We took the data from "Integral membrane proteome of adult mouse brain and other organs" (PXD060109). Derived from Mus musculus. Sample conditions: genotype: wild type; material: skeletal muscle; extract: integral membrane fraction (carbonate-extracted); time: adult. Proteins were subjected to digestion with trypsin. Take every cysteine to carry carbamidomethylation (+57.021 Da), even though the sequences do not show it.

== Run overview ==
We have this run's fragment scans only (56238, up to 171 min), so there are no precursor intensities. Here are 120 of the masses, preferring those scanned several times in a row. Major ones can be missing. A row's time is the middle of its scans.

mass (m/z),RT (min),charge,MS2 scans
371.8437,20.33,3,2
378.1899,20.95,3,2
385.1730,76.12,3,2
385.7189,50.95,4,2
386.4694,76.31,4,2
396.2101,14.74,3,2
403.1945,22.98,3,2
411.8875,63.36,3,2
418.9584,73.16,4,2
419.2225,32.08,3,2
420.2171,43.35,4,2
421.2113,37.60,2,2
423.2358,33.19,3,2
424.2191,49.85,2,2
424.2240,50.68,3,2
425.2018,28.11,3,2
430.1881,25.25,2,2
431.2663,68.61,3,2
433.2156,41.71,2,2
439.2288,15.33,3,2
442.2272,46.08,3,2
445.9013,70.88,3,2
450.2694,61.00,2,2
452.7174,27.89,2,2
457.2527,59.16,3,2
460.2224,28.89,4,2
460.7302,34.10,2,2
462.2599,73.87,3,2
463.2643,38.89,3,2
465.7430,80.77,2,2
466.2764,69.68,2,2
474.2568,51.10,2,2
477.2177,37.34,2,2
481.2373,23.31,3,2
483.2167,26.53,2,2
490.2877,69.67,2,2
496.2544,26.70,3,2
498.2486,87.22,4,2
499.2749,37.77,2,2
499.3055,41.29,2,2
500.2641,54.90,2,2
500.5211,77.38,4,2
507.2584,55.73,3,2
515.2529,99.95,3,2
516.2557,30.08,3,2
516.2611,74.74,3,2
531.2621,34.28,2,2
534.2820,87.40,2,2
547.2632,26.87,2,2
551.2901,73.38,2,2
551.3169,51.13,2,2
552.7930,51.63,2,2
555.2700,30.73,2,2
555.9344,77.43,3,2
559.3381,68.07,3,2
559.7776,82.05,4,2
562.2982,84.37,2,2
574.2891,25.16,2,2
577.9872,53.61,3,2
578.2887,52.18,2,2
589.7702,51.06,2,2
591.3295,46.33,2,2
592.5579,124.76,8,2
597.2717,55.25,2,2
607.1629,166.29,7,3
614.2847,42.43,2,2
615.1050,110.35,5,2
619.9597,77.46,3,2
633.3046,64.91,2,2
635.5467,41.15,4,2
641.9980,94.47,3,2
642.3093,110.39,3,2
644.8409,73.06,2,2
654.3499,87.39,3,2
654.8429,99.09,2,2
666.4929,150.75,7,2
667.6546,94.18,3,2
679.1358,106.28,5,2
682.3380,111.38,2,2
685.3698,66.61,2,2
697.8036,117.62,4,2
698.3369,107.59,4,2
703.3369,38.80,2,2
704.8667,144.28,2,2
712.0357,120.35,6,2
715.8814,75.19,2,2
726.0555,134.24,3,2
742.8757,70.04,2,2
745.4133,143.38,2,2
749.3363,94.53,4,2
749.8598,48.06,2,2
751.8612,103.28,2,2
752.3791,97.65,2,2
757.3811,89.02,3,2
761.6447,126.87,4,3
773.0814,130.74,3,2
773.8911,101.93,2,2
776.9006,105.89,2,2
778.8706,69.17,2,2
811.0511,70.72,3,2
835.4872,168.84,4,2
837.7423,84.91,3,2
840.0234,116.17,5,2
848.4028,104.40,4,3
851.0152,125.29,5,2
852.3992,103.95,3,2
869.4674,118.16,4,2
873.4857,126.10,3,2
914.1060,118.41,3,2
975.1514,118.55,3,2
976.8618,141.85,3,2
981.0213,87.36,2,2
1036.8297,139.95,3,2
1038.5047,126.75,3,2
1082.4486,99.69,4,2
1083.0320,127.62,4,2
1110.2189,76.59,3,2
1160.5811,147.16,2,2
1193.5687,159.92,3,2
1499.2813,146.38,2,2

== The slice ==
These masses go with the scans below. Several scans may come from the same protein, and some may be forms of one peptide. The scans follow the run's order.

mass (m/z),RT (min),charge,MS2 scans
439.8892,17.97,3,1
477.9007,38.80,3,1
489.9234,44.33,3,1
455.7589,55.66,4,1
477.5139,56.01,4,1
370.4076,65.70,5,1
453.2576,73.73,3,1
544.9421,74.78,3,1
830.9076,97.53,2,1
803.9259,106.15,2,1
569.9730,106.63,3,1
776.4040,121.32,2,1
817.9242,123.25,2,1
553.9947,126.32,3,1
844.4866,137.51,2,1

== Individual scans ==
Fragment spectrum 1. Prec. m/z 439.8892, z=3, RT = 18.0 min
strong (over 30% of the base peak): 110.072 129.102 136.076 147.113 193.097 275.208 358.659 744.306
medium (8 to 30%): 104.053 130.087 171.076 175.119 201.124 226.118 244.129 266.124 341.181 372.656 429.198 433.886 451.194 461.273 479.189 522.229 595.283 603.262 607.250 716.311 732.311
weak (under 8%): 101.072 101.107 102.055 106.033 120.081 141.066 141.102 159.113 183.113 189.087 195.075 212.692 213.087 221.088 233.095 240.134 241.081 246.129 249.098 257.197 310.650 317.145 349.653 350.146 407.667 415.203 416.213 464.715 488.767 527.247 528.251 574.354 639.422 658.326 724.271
What each peak is: 147.11 [y1 +K] | 275.21 [y2 +K] | 461.27 [y4 +AD] | 574.35 [y5 +L] | 488.77 [y8^2 +HQH] | 241.08 [b2 +[-17.0265]-QE] | 479.19 [b4 +TH] | 607.25 [b5 +Q] | 744.31 [b6 +H] | 372.66 [b6^2] | 429.20 [b7^2 +L] | 464.72 [b8^2 +A] | 522.23 [b9^2 +D] | 129.10 [y1-H2O] | 130.09 [y1-NH3] | 257.20 [y2-H2O] | 213.09 [a2] | 451.19 [a4] | 716.31 [a6] | 433.89 [precursor-H2O^3] | 101.07 [imm. Q] | 101.11 [imm. K] | 102.06 [imm. E] | 110.07 [imm. H]
Leading candidate: [-17.0265]-QETHQHLADKK, high

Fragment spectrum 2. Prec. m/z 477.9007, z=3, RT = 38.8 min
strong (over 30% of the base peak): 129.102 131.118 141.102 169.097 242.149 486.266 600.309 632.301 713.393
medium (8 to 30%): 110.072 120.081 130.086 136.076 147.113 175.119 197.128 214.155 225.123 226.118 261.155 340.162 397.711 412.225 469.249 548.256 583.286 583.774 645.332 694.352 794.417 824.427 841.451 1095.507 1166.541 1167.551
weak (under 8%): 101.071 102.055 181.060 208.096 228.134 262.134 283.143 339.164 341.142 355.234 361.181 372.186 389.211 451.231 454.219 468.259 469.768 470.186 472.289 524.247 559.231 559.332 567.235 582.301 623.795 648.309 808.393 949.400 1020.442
What each peak is: 147.11 [y1 +K] | 794.42 [y6] | 397.71 [y6^2] | 1095.51 [y9 +GED] | 548.26 [y9^2] | 1166.54 [y10 +A] | 583.77 [y10^2] | 632.30 [y11^2 +P] | 454.22 [y12^3 +P] | 169.10 [b2 +AP] | 129.10 [y1-H2O] | 130.09 [y1-NH3] | 141.10 [a2] | 226.12 [internal-PAG] | 470.19 [internal-PAGED] | 101.07 [imm. Q] | 102.06 [imm. E] | 120.08 [imm. F] | 1167.55 [y10 13C]
Leading candidate: APPAGEDTRQFDK, fairly high

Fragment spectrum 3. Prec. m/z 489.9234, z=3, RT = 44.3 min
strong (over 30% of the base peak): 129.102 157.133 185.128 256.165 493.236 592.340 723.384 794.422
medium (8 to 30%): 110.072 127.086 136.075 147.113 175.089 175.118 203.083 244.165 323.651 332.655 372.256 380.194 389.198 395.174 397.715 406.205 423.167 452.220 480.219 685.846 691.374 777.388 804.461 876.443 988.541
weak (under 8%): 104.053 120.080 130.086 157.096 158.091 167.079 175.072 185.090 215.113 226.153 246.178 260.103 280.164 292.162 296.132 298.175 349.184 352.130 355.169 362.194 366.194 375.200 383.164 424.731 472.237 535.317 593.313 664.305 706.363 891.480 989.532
What each peak is: 175.12 [y1 +R] | 406.21 [y4 +SSG] | 493.24 [y5 +S] | 691.37 [y7 +VV] | 804.46 [y8 +L] | 891.48 [y9 +S] | 988.54 [y10 +P] | 185.09 [b2 +PS] | 480.22 [b5 +SAH] | 664.31 [b7 +PS] | 332.66 [b7^2] | 777.39 [b8 +L] | 389.20 [b8^2] | 158.09 [y1-NH3] | 215.11 [y2-NH3] | 167.08 [b2-H2O] | 323.65 [b7-H2O^2] | 380.19 [b8-H2O^2] | 157.10 [a2] | 280.16 [internal-PSL-H2O] | 298.18 [internal-PSL] | 383.16 [internal-SSAH] | 110.07 [imm. H]
Leading candidate: PSSAHPSLVVSSSGR, high

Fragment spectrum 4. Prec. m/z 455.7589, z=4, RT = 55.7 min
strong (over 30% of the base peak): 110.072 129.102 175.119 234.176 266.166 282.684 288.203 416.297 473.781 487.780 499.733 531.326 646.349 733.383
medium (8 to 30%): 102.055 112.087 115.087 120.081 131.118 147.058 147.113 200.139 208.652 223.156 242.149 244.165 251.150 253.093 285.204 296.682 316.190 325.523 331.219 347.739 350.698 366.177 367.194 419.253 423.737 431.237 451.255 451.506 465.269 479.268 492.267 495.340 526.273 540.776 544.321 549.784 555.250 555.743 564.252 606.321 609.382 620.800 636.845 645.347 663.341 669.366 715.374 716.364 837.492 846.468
What each peak is: 175.12 [y1 +R] | 288.20 [y2 +L] | 416.30 [y3 +K] | 208.65 [y3^2] | 531.33 [y4 +D] | 266.17 [y4^2] | 646.35 [y5 +D] | 733.38 [y6 +S] | 367.19 [y6^2] | 846.47 [y7 +L] | 423.74 [y7^2] | 492.27 [y8^2 +H] | 549.78 [y9^2 +D] | 606.32 [y10^2 +I] | 663.34 [y11^2 +N] | 285.20 [b2 +RK] | 495.34 [b4 +PL] | 609.38 [b5 +N] | 837.49 [b7 +ID] | 419.25 [b7^2] | 487.78 [b8^2 +H] | 325.52 [b8^3] | 544.32 [b9^2 +L] | 645.35 [b11^2 +SD] | 200.14 [y3-NH3^2] | 715.37 [y6-H2O] | 716.36 [y6-NH3] | 540.78 [y9-H2O^2] | 296.68 [b5-NH3^2] | 479.27 [b8-NH3^2] | 636.85 [b11-NH3^2] | 451.26 [precursor-H2O^4] | 451.51 [precursor-NH3^4] | 223.16 [internal-HL-CO] | 251.15 [internal-HL] | 253.09 [internal-DH] | 366.18 [internal-IDH] | 110.07 [imm. H] | 112.09 [imm. R-NH3]
Leading candidate: RKPLNIDHLSDDKLR, high

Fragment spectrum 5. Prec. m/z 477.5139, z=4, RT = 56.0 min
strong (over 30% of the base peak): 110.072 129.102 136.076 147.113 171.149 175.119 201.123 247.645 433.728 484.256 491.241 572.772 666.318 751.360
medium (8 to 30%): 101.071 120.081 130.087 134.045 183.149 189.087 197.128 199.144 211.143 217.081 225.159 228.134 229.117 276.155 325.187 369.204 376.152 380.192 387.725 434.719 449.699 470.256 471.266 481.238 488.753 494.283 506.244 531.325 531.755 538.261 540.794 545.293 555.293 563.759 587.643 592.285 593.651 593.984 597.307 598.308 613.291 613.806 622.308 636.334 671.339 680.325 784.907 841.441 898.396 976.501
What each peak is: 147.11 [y1 +K] | 531.33 [y4 +LRD] | 387.73 [y6^2 +DK] | 976.50 [y8 +SD] | 488.75 [y8^2] | 545.29 [y9^2 +L] | 671.34 [y11^2 +DH] | 784.91 [y13^2 +NI] | 841.44 [y14^2 +L] | 593.65 [y15^3 +P] | 587.64 [b15^3] | 129.10 [y1-H2O] | 130.09 [y1-NH3] | 110.07 [imm. H] | 593.98 [y15^3 13C]
Leading candidate: KPLNIDHLSDDKLRDK, high

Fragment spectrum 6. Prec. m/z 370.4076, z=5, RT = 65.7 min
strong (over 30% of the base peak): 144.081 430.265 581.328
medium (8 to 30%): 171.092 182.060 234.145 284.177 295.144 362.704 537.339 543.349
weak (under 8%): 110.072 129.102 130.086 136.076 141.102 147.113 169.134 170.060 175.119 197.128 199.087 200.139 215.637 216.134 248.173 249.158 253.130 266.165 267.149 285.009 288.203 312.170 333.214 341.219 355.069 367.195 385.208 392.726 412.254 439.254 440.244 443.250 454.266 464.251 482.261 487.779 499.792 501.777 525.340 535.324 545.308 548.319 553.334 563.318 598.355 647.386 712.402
What each peak is: no ion series assigned
Leading candidate: unknown

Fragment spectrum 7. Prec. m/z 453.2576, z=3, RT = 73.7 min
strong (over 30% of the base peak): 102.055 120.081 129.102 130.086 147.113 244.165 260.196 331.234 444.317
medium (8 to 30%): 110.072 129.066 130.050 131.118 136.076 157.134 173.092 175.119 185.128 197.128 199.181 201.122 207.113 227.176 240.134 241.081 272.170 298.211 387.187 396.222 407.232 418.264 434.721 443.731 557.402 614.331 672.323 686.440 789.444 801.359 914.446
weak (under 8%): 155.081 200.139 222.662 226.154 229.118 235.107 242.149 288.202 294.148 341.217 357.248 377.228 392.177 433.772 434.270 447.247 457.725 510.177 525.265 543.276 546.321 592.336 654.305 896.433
What each peak is: 147.11 [y1 +K] | 260.20 [y2 +L] | 331.23 [y3 +A] | 444.32 [y4 +I] | 222.66 [y4^2] | 557.40 [y5 +L] | 686.44 [y6 +E] | 543.28 [b4] | 672.32 [b5 +E] | 801.36 [b6 +E] | 914.45 [b7 +L] | 457.73 [b7^2] | 130.09 [y1-NH3] | 592.34 [y10-H2O^2] | 396.22 [b3-H2O] | 525.27 [b4-H2O] | 654.31 [b5-H2O] | 392.18 [b6-H2O^2] | 896.43 [b7-H2O] | 129.10 [a1] | 157.13 [internal-IA-CO] | 185.13 [internal-IA] | 199.18 [internal-LI-CO] | 227.18 [internal-LI] | 298.21 [internal-LIA] | 387.19 [internal-KEE] | 102.06 [imm. E]
Leading candidate: K[+27.9949]KEEEELIALK, low; else KK[+27.9949]EEEELIALK, very low; else [+27.9949]-KKEEEELIALK, very low
These differ only in where the modification sits.

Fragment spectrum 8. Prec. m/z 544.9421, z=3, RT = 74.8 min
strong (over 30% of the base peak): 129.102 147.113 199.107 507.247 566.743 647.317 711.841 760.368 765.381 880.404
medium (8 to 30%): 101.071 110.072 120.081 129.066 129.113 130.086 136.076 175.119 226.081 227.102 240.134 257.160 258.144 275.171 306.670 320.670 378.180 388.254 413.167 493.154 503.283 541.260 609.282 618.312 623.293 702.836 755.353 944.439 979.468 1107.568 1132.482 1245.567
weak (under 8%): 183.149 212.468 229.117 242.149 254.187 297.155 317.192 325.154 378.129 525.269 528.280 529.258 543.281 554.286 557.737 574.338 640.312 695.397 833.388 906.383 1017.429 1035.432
What each peak is: 147.11 [y1 +K] | 275.17 [y2 +Q] | 388.25 [y3 +I] | 503.28 [y4 +D] | 618.31 [y5 +D] | 765.38 [y6 +F] | 880.40 [y7 +D] | 979.47 [y8 +V] | 1107.57 [y9 +K] | 554.29 [y9^2] | 647.32 [y11^2 +GE] | 711.84 [y12^2 +E] | 760.37 [y13^2 +P] | 507.25 [y13^3] | 1245.57 [b11] | 623.29 [b11^2] | 129.10 [y1-H2O] | 130.09 [y1-NH3] | 257.16 [y2-H2O] | 258.14 [y2-NH3] | 702.84 [y12-H2O^2] | 183.15 [a2] | 199.11 [internal-PE-CO] | 227.10 [internal-PE] | 229.12 [internal-DI] | 242.15 [internal-IQ] | 378.13 [internal-DFD] | 413.17 [internal-PEGE] | 493.15 [internal-DFDD] | 541.26 [internal-PEGEK] | 101.07 [imm. Q] | 120.08 [imm. F]
Leading candidate: IPEGEKVDFDDIQK, high

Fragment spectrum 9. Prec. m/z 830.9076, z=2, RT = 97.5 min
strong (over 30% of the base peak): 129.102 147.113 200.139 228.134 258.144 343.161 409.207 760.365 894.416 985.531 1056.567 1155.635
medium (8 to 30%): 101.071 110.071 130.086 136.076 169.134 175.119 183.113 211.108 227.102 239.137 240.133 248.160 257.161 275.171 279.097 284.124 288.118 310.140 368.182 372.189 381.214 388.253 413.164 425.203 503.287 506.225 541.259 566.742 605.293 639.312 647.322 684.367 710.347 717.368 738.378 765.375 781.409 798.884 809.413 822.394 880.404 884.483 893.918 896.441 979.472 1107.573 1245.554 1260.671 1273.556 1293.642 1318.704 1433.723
Relative to scan 8, this peptide measures about 28.00 Da heavier. Shared peaks include scan 8's y3, y4, y6, y7, y8, y9, y11^2 and y13^2. Moved by the same mass: scan 8's b11 to 1273.56.
What each peak is: 147.11 [y1 +K] | 275.17 [y2 +Q] | 388.25 [y3 +I] | 503.29 [y4 +D] | 765.38 [y6 +FD] | 880.40 [y7 +D] | 979.47 [y8 +V] | 1107.57 [y9 +K] | 1293.64 [y11 +GE] | 647.32 [y11^2] | 760.37 [y13^2 +PE] | 239.14 [b2 +[+27.9949]-IP] | 368.18 [b3 +E] | 425.20 [b4 +G] | 781.41 [b7 +EKV] | 896.44 [b8 +D] | 1273.56 [b11 +FDD] | 129.10 [y1-H2O] | 130.09 [y1-NH3] | 257.16 [y2-H2O] | 258.14 [y2-NH3] | 1245.55 [a11] | 822.39 [precursor-NH3^2] | 284.12 [internal-PEG] | 413.16 [internal-PEGE] | 541.26 [internal-PEGEK] | 101.07 [imm. Q]
Leading candidate: [+27.9949]-IPEGEKVDFDDIQK, fairly high

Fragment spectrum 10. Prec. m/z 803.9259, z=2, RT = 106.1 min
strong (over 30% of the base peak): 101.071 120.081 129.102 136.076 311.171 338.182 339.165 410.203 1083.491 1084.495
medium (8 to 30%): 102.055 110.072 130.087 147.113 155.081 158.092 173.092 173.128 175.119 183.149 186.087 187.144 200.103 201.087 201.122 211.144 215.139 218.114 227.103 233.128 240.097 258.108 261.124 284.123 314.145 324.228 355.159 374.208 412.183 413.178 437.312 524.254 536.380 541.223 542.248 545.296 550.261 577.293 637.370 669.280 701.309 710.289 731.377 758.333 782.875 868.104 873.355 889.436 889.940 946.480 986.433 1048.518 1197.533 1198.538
What each peak is: 218.11 [y2 +QA] | 701.31 [y6] | 758.33 [y7 +G] | 186.09 [b2 +NA] | 314.15 [b3 +Q] | 637.37 [b6 +PLL] | 200.10 [y2-H2O] | 201.09 [y2-NH3] | 158.09 [a2] | 101.07 [imm. Q] | 102.06 [imm. E]
Leading candidate: NAQPLLLVGPEQEQA, fairly high

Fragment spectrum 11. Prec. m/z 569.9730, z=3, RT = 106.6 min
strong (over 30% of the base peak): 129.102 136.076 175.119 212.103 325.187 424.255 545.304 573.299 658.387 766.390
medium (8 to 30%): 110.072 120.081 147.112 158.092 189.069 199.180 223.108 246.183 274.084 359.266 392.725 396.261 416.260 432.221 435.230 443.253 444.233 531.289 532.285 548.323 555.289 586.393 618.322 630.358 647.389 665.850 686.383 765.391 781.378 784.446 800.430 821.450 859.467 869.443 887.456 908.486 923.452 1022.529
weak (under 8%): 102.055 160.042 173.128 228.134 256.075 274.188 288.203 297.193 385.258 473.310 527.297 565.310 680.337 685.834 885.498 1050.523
What each peak is: 175.12 [y1 +R] | 288.20 [y2 +L] | 416.26 [y3 +Q] | 545.30 [y4 +E] | 658.39 [y5 +L] | 821.45 [y6 +Y] | 908.49 [y7 +S] | 1022.53 [y8 +N] | 573.30 [b5] | 686.38 [b6 +L] | 800.43 [b7 +N] | 887.46 [b8 +S] | 444.23 [b8^2] | 1050.52 [b9 +Y] | 158.09 [y1-NH3] | 527.30 [y4-H2O] | 555.29 [b5-H2O] | 869.44 [b8-H2O] | 435.23 [b8-H2O^2] | 859.47 [a8] | 228.13 [internal-LN] | 102.06 [imm. E] | 136.08 [imm. Y]
Leading candidate: RELSSLNSYLEQLR, high

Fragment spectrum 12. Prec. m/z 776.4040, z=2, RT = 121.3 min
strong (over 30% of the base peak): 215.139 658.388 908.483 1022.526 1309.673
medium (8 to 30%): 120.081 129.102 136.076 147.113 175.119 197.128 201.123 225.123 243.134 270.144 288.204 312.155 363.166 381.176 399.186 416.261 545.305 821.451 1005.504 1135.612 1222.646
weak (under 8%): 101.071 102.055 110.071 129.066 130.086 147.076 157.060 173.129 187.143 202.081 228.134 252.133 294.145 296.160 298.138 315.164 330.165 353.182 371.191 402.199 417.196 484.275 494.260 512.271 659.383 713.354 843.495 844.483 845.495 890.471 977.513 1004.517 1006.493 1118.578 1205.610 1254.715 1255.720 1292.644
Against scan 11, this peptide measures about 156.10 Da lighter. Shared peaks include that scan's y1, y2, y3, y4, y5, y6, y7 and y8. Shifted by that mass: scan 11's b5 to 417.20 (b4 here).
What each peak is: 175.12 [y1 +R] | 288.20 [y2 +L] | 416.26 [y3 +Q] | 545.31 [y4 +E] | 658.39 [y5 +L] | 821.45 [y6 +Y] | 908.48 [y7 +S] | 1022.53 [y8 +N] | 1135.61 [y9 +L] | 1222.65 [y10 +S] | 1309.67 [y11 +S] | 243.13 [b2 +EL] | 330.17 [b3 +S] | 417.20 [b4 +S] | 890.47 [y7-H2O] | 1004.52 [y8-H2O] | 1005.50 [y8-NH3] | 1118.58 [y9-NH3] | 1205.61 [y10-NH3] | 1292.64 [y11-NH3] | 225.12 [b2-H2O] | 312.16 [b3-H2O] | 399.19 [b4-H2O] | 512.27 [b5-H2O] | 102.06 [a1] | 215.14 [a2] | 173.13 [internal-LS-CO] | 201.12 [internal-LS] | 202.08 [internal-NS] | 228.13 [internal-LN] | 315.16 [internal-SLN] | 353.18 [internal-LEQ-H2O] | 371.19 [internal-LEQ] | 402.20 [internal-SSLN] | 484.28 [internal-LEQL] | 101.07 [imm. Q] | 136.08 [imm. Y]
Leading candidate: ELSSLNSYLEQLR, high

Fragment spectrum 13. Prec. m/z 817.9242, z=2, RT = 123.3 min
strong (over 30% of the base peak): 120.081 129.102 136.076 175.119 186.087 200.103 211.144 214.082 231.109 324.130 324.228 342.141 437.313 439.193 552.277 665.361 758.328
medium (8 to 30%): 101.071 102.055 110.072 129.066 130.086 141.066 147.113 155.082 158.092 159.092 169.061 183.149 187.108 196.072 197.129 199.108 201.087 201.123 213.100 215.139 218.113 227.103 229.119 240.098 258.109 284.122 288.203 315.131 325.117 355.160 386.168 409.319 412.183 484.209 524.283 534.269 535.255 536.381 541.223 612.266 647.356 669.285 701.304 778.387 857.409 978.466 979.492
Against scan 10, the neutral mass is about 28.00 Da heavier. Recurring here: that scan's y2, y6 and y7. Shifted by that mass: scan 10's b2 to 214.08, b3 to 342.14, b6 to 665.36.
What each peak is: 218.11 [y2 +QA] | 701.30 [y6] | 758.33 [y7 +G] | 214.08 [b2 +[+27.9949]-NA] | 342.14 [b3 +Q] | 439.19 [b4 +P] | 552.28 [b5 +L] | 665.36 [b6 +L] | 200.10 [y2-H2O] | 201.09 [y2-NH3] | 196.07 [b2-H2O] | 324.13 [b3-H2O] | 325.12 [b3-NH3] | 534.27 [b5-H2O] | 535.26 [b5-NH3] | 647.36 [b6-H2O] | 186.09 [a2] | 524.28 [a5] | 284.12 [internal-GPE] | 324.23 [internal-PLL] | 355.16 [internal-PEQ] | 386.17 [internal-QEQ] | 412.18 [internal-GPEQ] | 437.31 [internal-PLLL] | 536.38 [internal-PLLLV] | 612.27 [internal-PEQEQ] | 101.07 [imm. Q] | 102.06 [imm. E]
Leading candidate: [+27.9949]-NAQPLLLVGPEQEQA, fairly high

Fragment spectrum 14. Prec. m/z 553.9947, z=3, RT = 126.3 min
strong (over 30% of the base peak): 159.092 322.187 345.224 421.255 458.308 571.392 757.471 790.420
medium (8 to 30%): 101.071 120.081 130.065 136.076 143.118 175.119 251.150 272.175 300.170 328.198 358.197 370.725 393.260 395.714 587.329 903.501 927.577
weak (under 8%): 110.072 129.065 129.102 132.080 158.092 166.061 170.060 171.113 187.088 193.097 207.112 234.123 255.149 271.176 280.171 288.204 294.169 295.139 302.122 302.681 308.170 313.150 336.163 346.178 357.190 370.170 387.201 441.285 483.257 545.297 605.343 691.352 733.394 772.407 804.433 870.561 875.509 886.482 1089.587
What each peak is: 175.12 [y1 +R] | 288.20 [y2 +L] | 345.22 [y3 +G] | 458.31 [y4 +L] | 571.39 [y5 +L] | 757.47 [y6 +W] | 870.56 [y7 +L] | 927.58 [y8 +G] | 251.15 [b2 +LH] | 322.19 [b3 +A] | 421.26 [b4 +V] | 605.34 [b6 +PS] | 733.39 [b7 +Q] | 790.42 [b8 +G] | 395.71 [b8^2] | 903.50 [b9 +L] | 1089.59 [b10 +W] | 545.30 [b10^2] | 158.09 [y1-NH3] | 271.18 [y2-NH3] | 328.20 [y3-NH3] | 441.29 [y4-NH3] | 370.73 [y6-NH3^2] | 587.33 [b6-H2O] | 294.17 [b6-H2O^2] | 358.20 [b7-H2O^2] | 772.41 [b8-H2O] | 387.20 [b8-NH3^2] | 886.48 [b9-NH3] | 393.26 [a4] | 875.51 [a9] | 143.12 [internal-AV-CO] | 171.11 [internal-AV] | 272.18 [internal-LW-CO] | 295.14 [internal-PSQ-H2O] | 300.17 [internal-LW] | 308.17 [internal-HAV] | 313.15 [internal-PSQ] | 357.19 [internal-GLW] | 370.17 [internal-PSQG] | 483.26 [internal-PSQGL] | 101.07 [imm. Q] | 110.07 [imm. H] | 159.09 [imm. W]
Leading candidate: LHAVPSQGLWLLGLR, high

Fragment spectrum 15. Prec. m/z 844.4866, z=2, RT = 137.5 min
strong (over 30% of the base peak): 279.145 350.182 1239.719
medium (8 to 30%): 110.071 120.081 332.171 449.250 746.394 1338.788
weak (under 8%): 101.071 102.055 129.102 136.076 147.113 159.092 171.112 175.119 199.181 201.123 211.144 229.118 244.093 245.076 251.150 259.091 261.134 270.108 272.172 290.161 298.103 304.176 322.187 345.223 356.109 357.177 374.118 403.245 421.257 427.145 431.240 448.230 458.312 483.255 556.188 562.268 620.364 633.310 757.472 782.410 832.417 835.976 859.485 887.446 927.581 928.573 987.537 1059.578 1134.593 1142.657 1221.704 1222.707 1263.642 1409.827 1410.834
Against scan 14, the neutral mass is about 28.00 Da heavier. The peaks in common include scan 14's y1, y3, y4, y6 and y8. Moved by the same mass: scan 14's b2 to 279.15, b3 to 350.18, b4 to 449.25.
What each peak is: 175.12 [y1 +R] | 345.22 [y3 +GL] | 458.31 [y4 +L] | 757.47 [y6 +WL] | 927.58 [y8 +GL] | 1142.66 [y10 +SQ] | 1239.72 [y11 +P] | 620.36 [y11^2] | 1338.79 [y12 +V] | 1409.83 [y13 +A] | 279.15 [b2 +[+27.9949]-LH] | 350.18 [b3 +A] | 449.25 [b4 +V] | 1221.70 [y11-H2O] | 261.13 [b2-H2O] | 332.17 [b3-H2O] | 431.24 [b4-H2O] | 251.15 [a2] | 322.19 [a3] | 421.26 [a4] | 835.98 [precursor-NH3^2] | 171.11 [internal-AV] | 483.26 [internal-PSQGL] | 101.07 [imm. Q] | 110.07 [imm. H] | 159.09 [imm. W] | 1410.83 [y13 13C]
Leading candidate: [+27.9949]-LHAVPSQGLWLLGLR, fairly high

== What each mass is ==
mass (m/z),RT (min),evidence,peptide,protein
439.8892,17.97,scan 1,[-17.0265]-QETHQHLADKK,Mrps5
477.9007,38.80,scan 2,APPAGEDTRQFDK,Trim72
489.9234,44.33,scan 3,PSSAHPSLVVSSSGR,Trim72
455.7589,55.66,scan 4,RKPLNIDHLSDDKLR,Tnnt3
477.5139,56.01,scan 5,KPLNIDHLSDDKLRDK,Tnnt3
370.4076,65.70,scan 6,unlabelled,-
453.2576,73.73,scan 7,K[+27.9949]KEEEELIALK (site uncertain),Tnnt3 (or a close relative)
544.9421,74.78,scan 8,IPEGEKVDFDDIQK,Tnnt3
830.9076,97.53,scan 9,[+27.9949]-IPEGEKVDFDDIQK,Tnnt3
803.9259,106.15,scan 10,NAQPLLLVGPEQEQA,Trim72
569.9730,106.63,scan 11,RELSSLNSYLEQLR,Trim72
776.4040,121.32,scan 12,ELSSLNSYLEQLR,Trim72
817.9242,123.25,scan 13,[+27.9949]-NAQPLLLVGPEQEQA,Trim72
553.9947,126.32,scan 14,LHAVPSQGLWLLGLR,Trim72
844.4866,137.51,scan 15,[+27.9949]-LHAVPSQGLWLLGLR,Trim72

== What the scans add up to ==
- Scans 2, 3, 10, 11, 12, 13, 14 and 15: 6 peptides of Tripartite motif-containing protein 72 (Trim72, Q1XH17). These scans cover residues 207-220, 295-309, 318-330, 372-386 and 463-477 of its 477 residues.
- Scans 4, 5, 7, 8 and 9: 4 peptides of Troponin T, fast skeletal muscle (Tnnt3, Q9QZ47). These scans cover residues 62-75, 97-107 and 197-213 of its 272 residues. 1 of the peptides could also come from a close relative.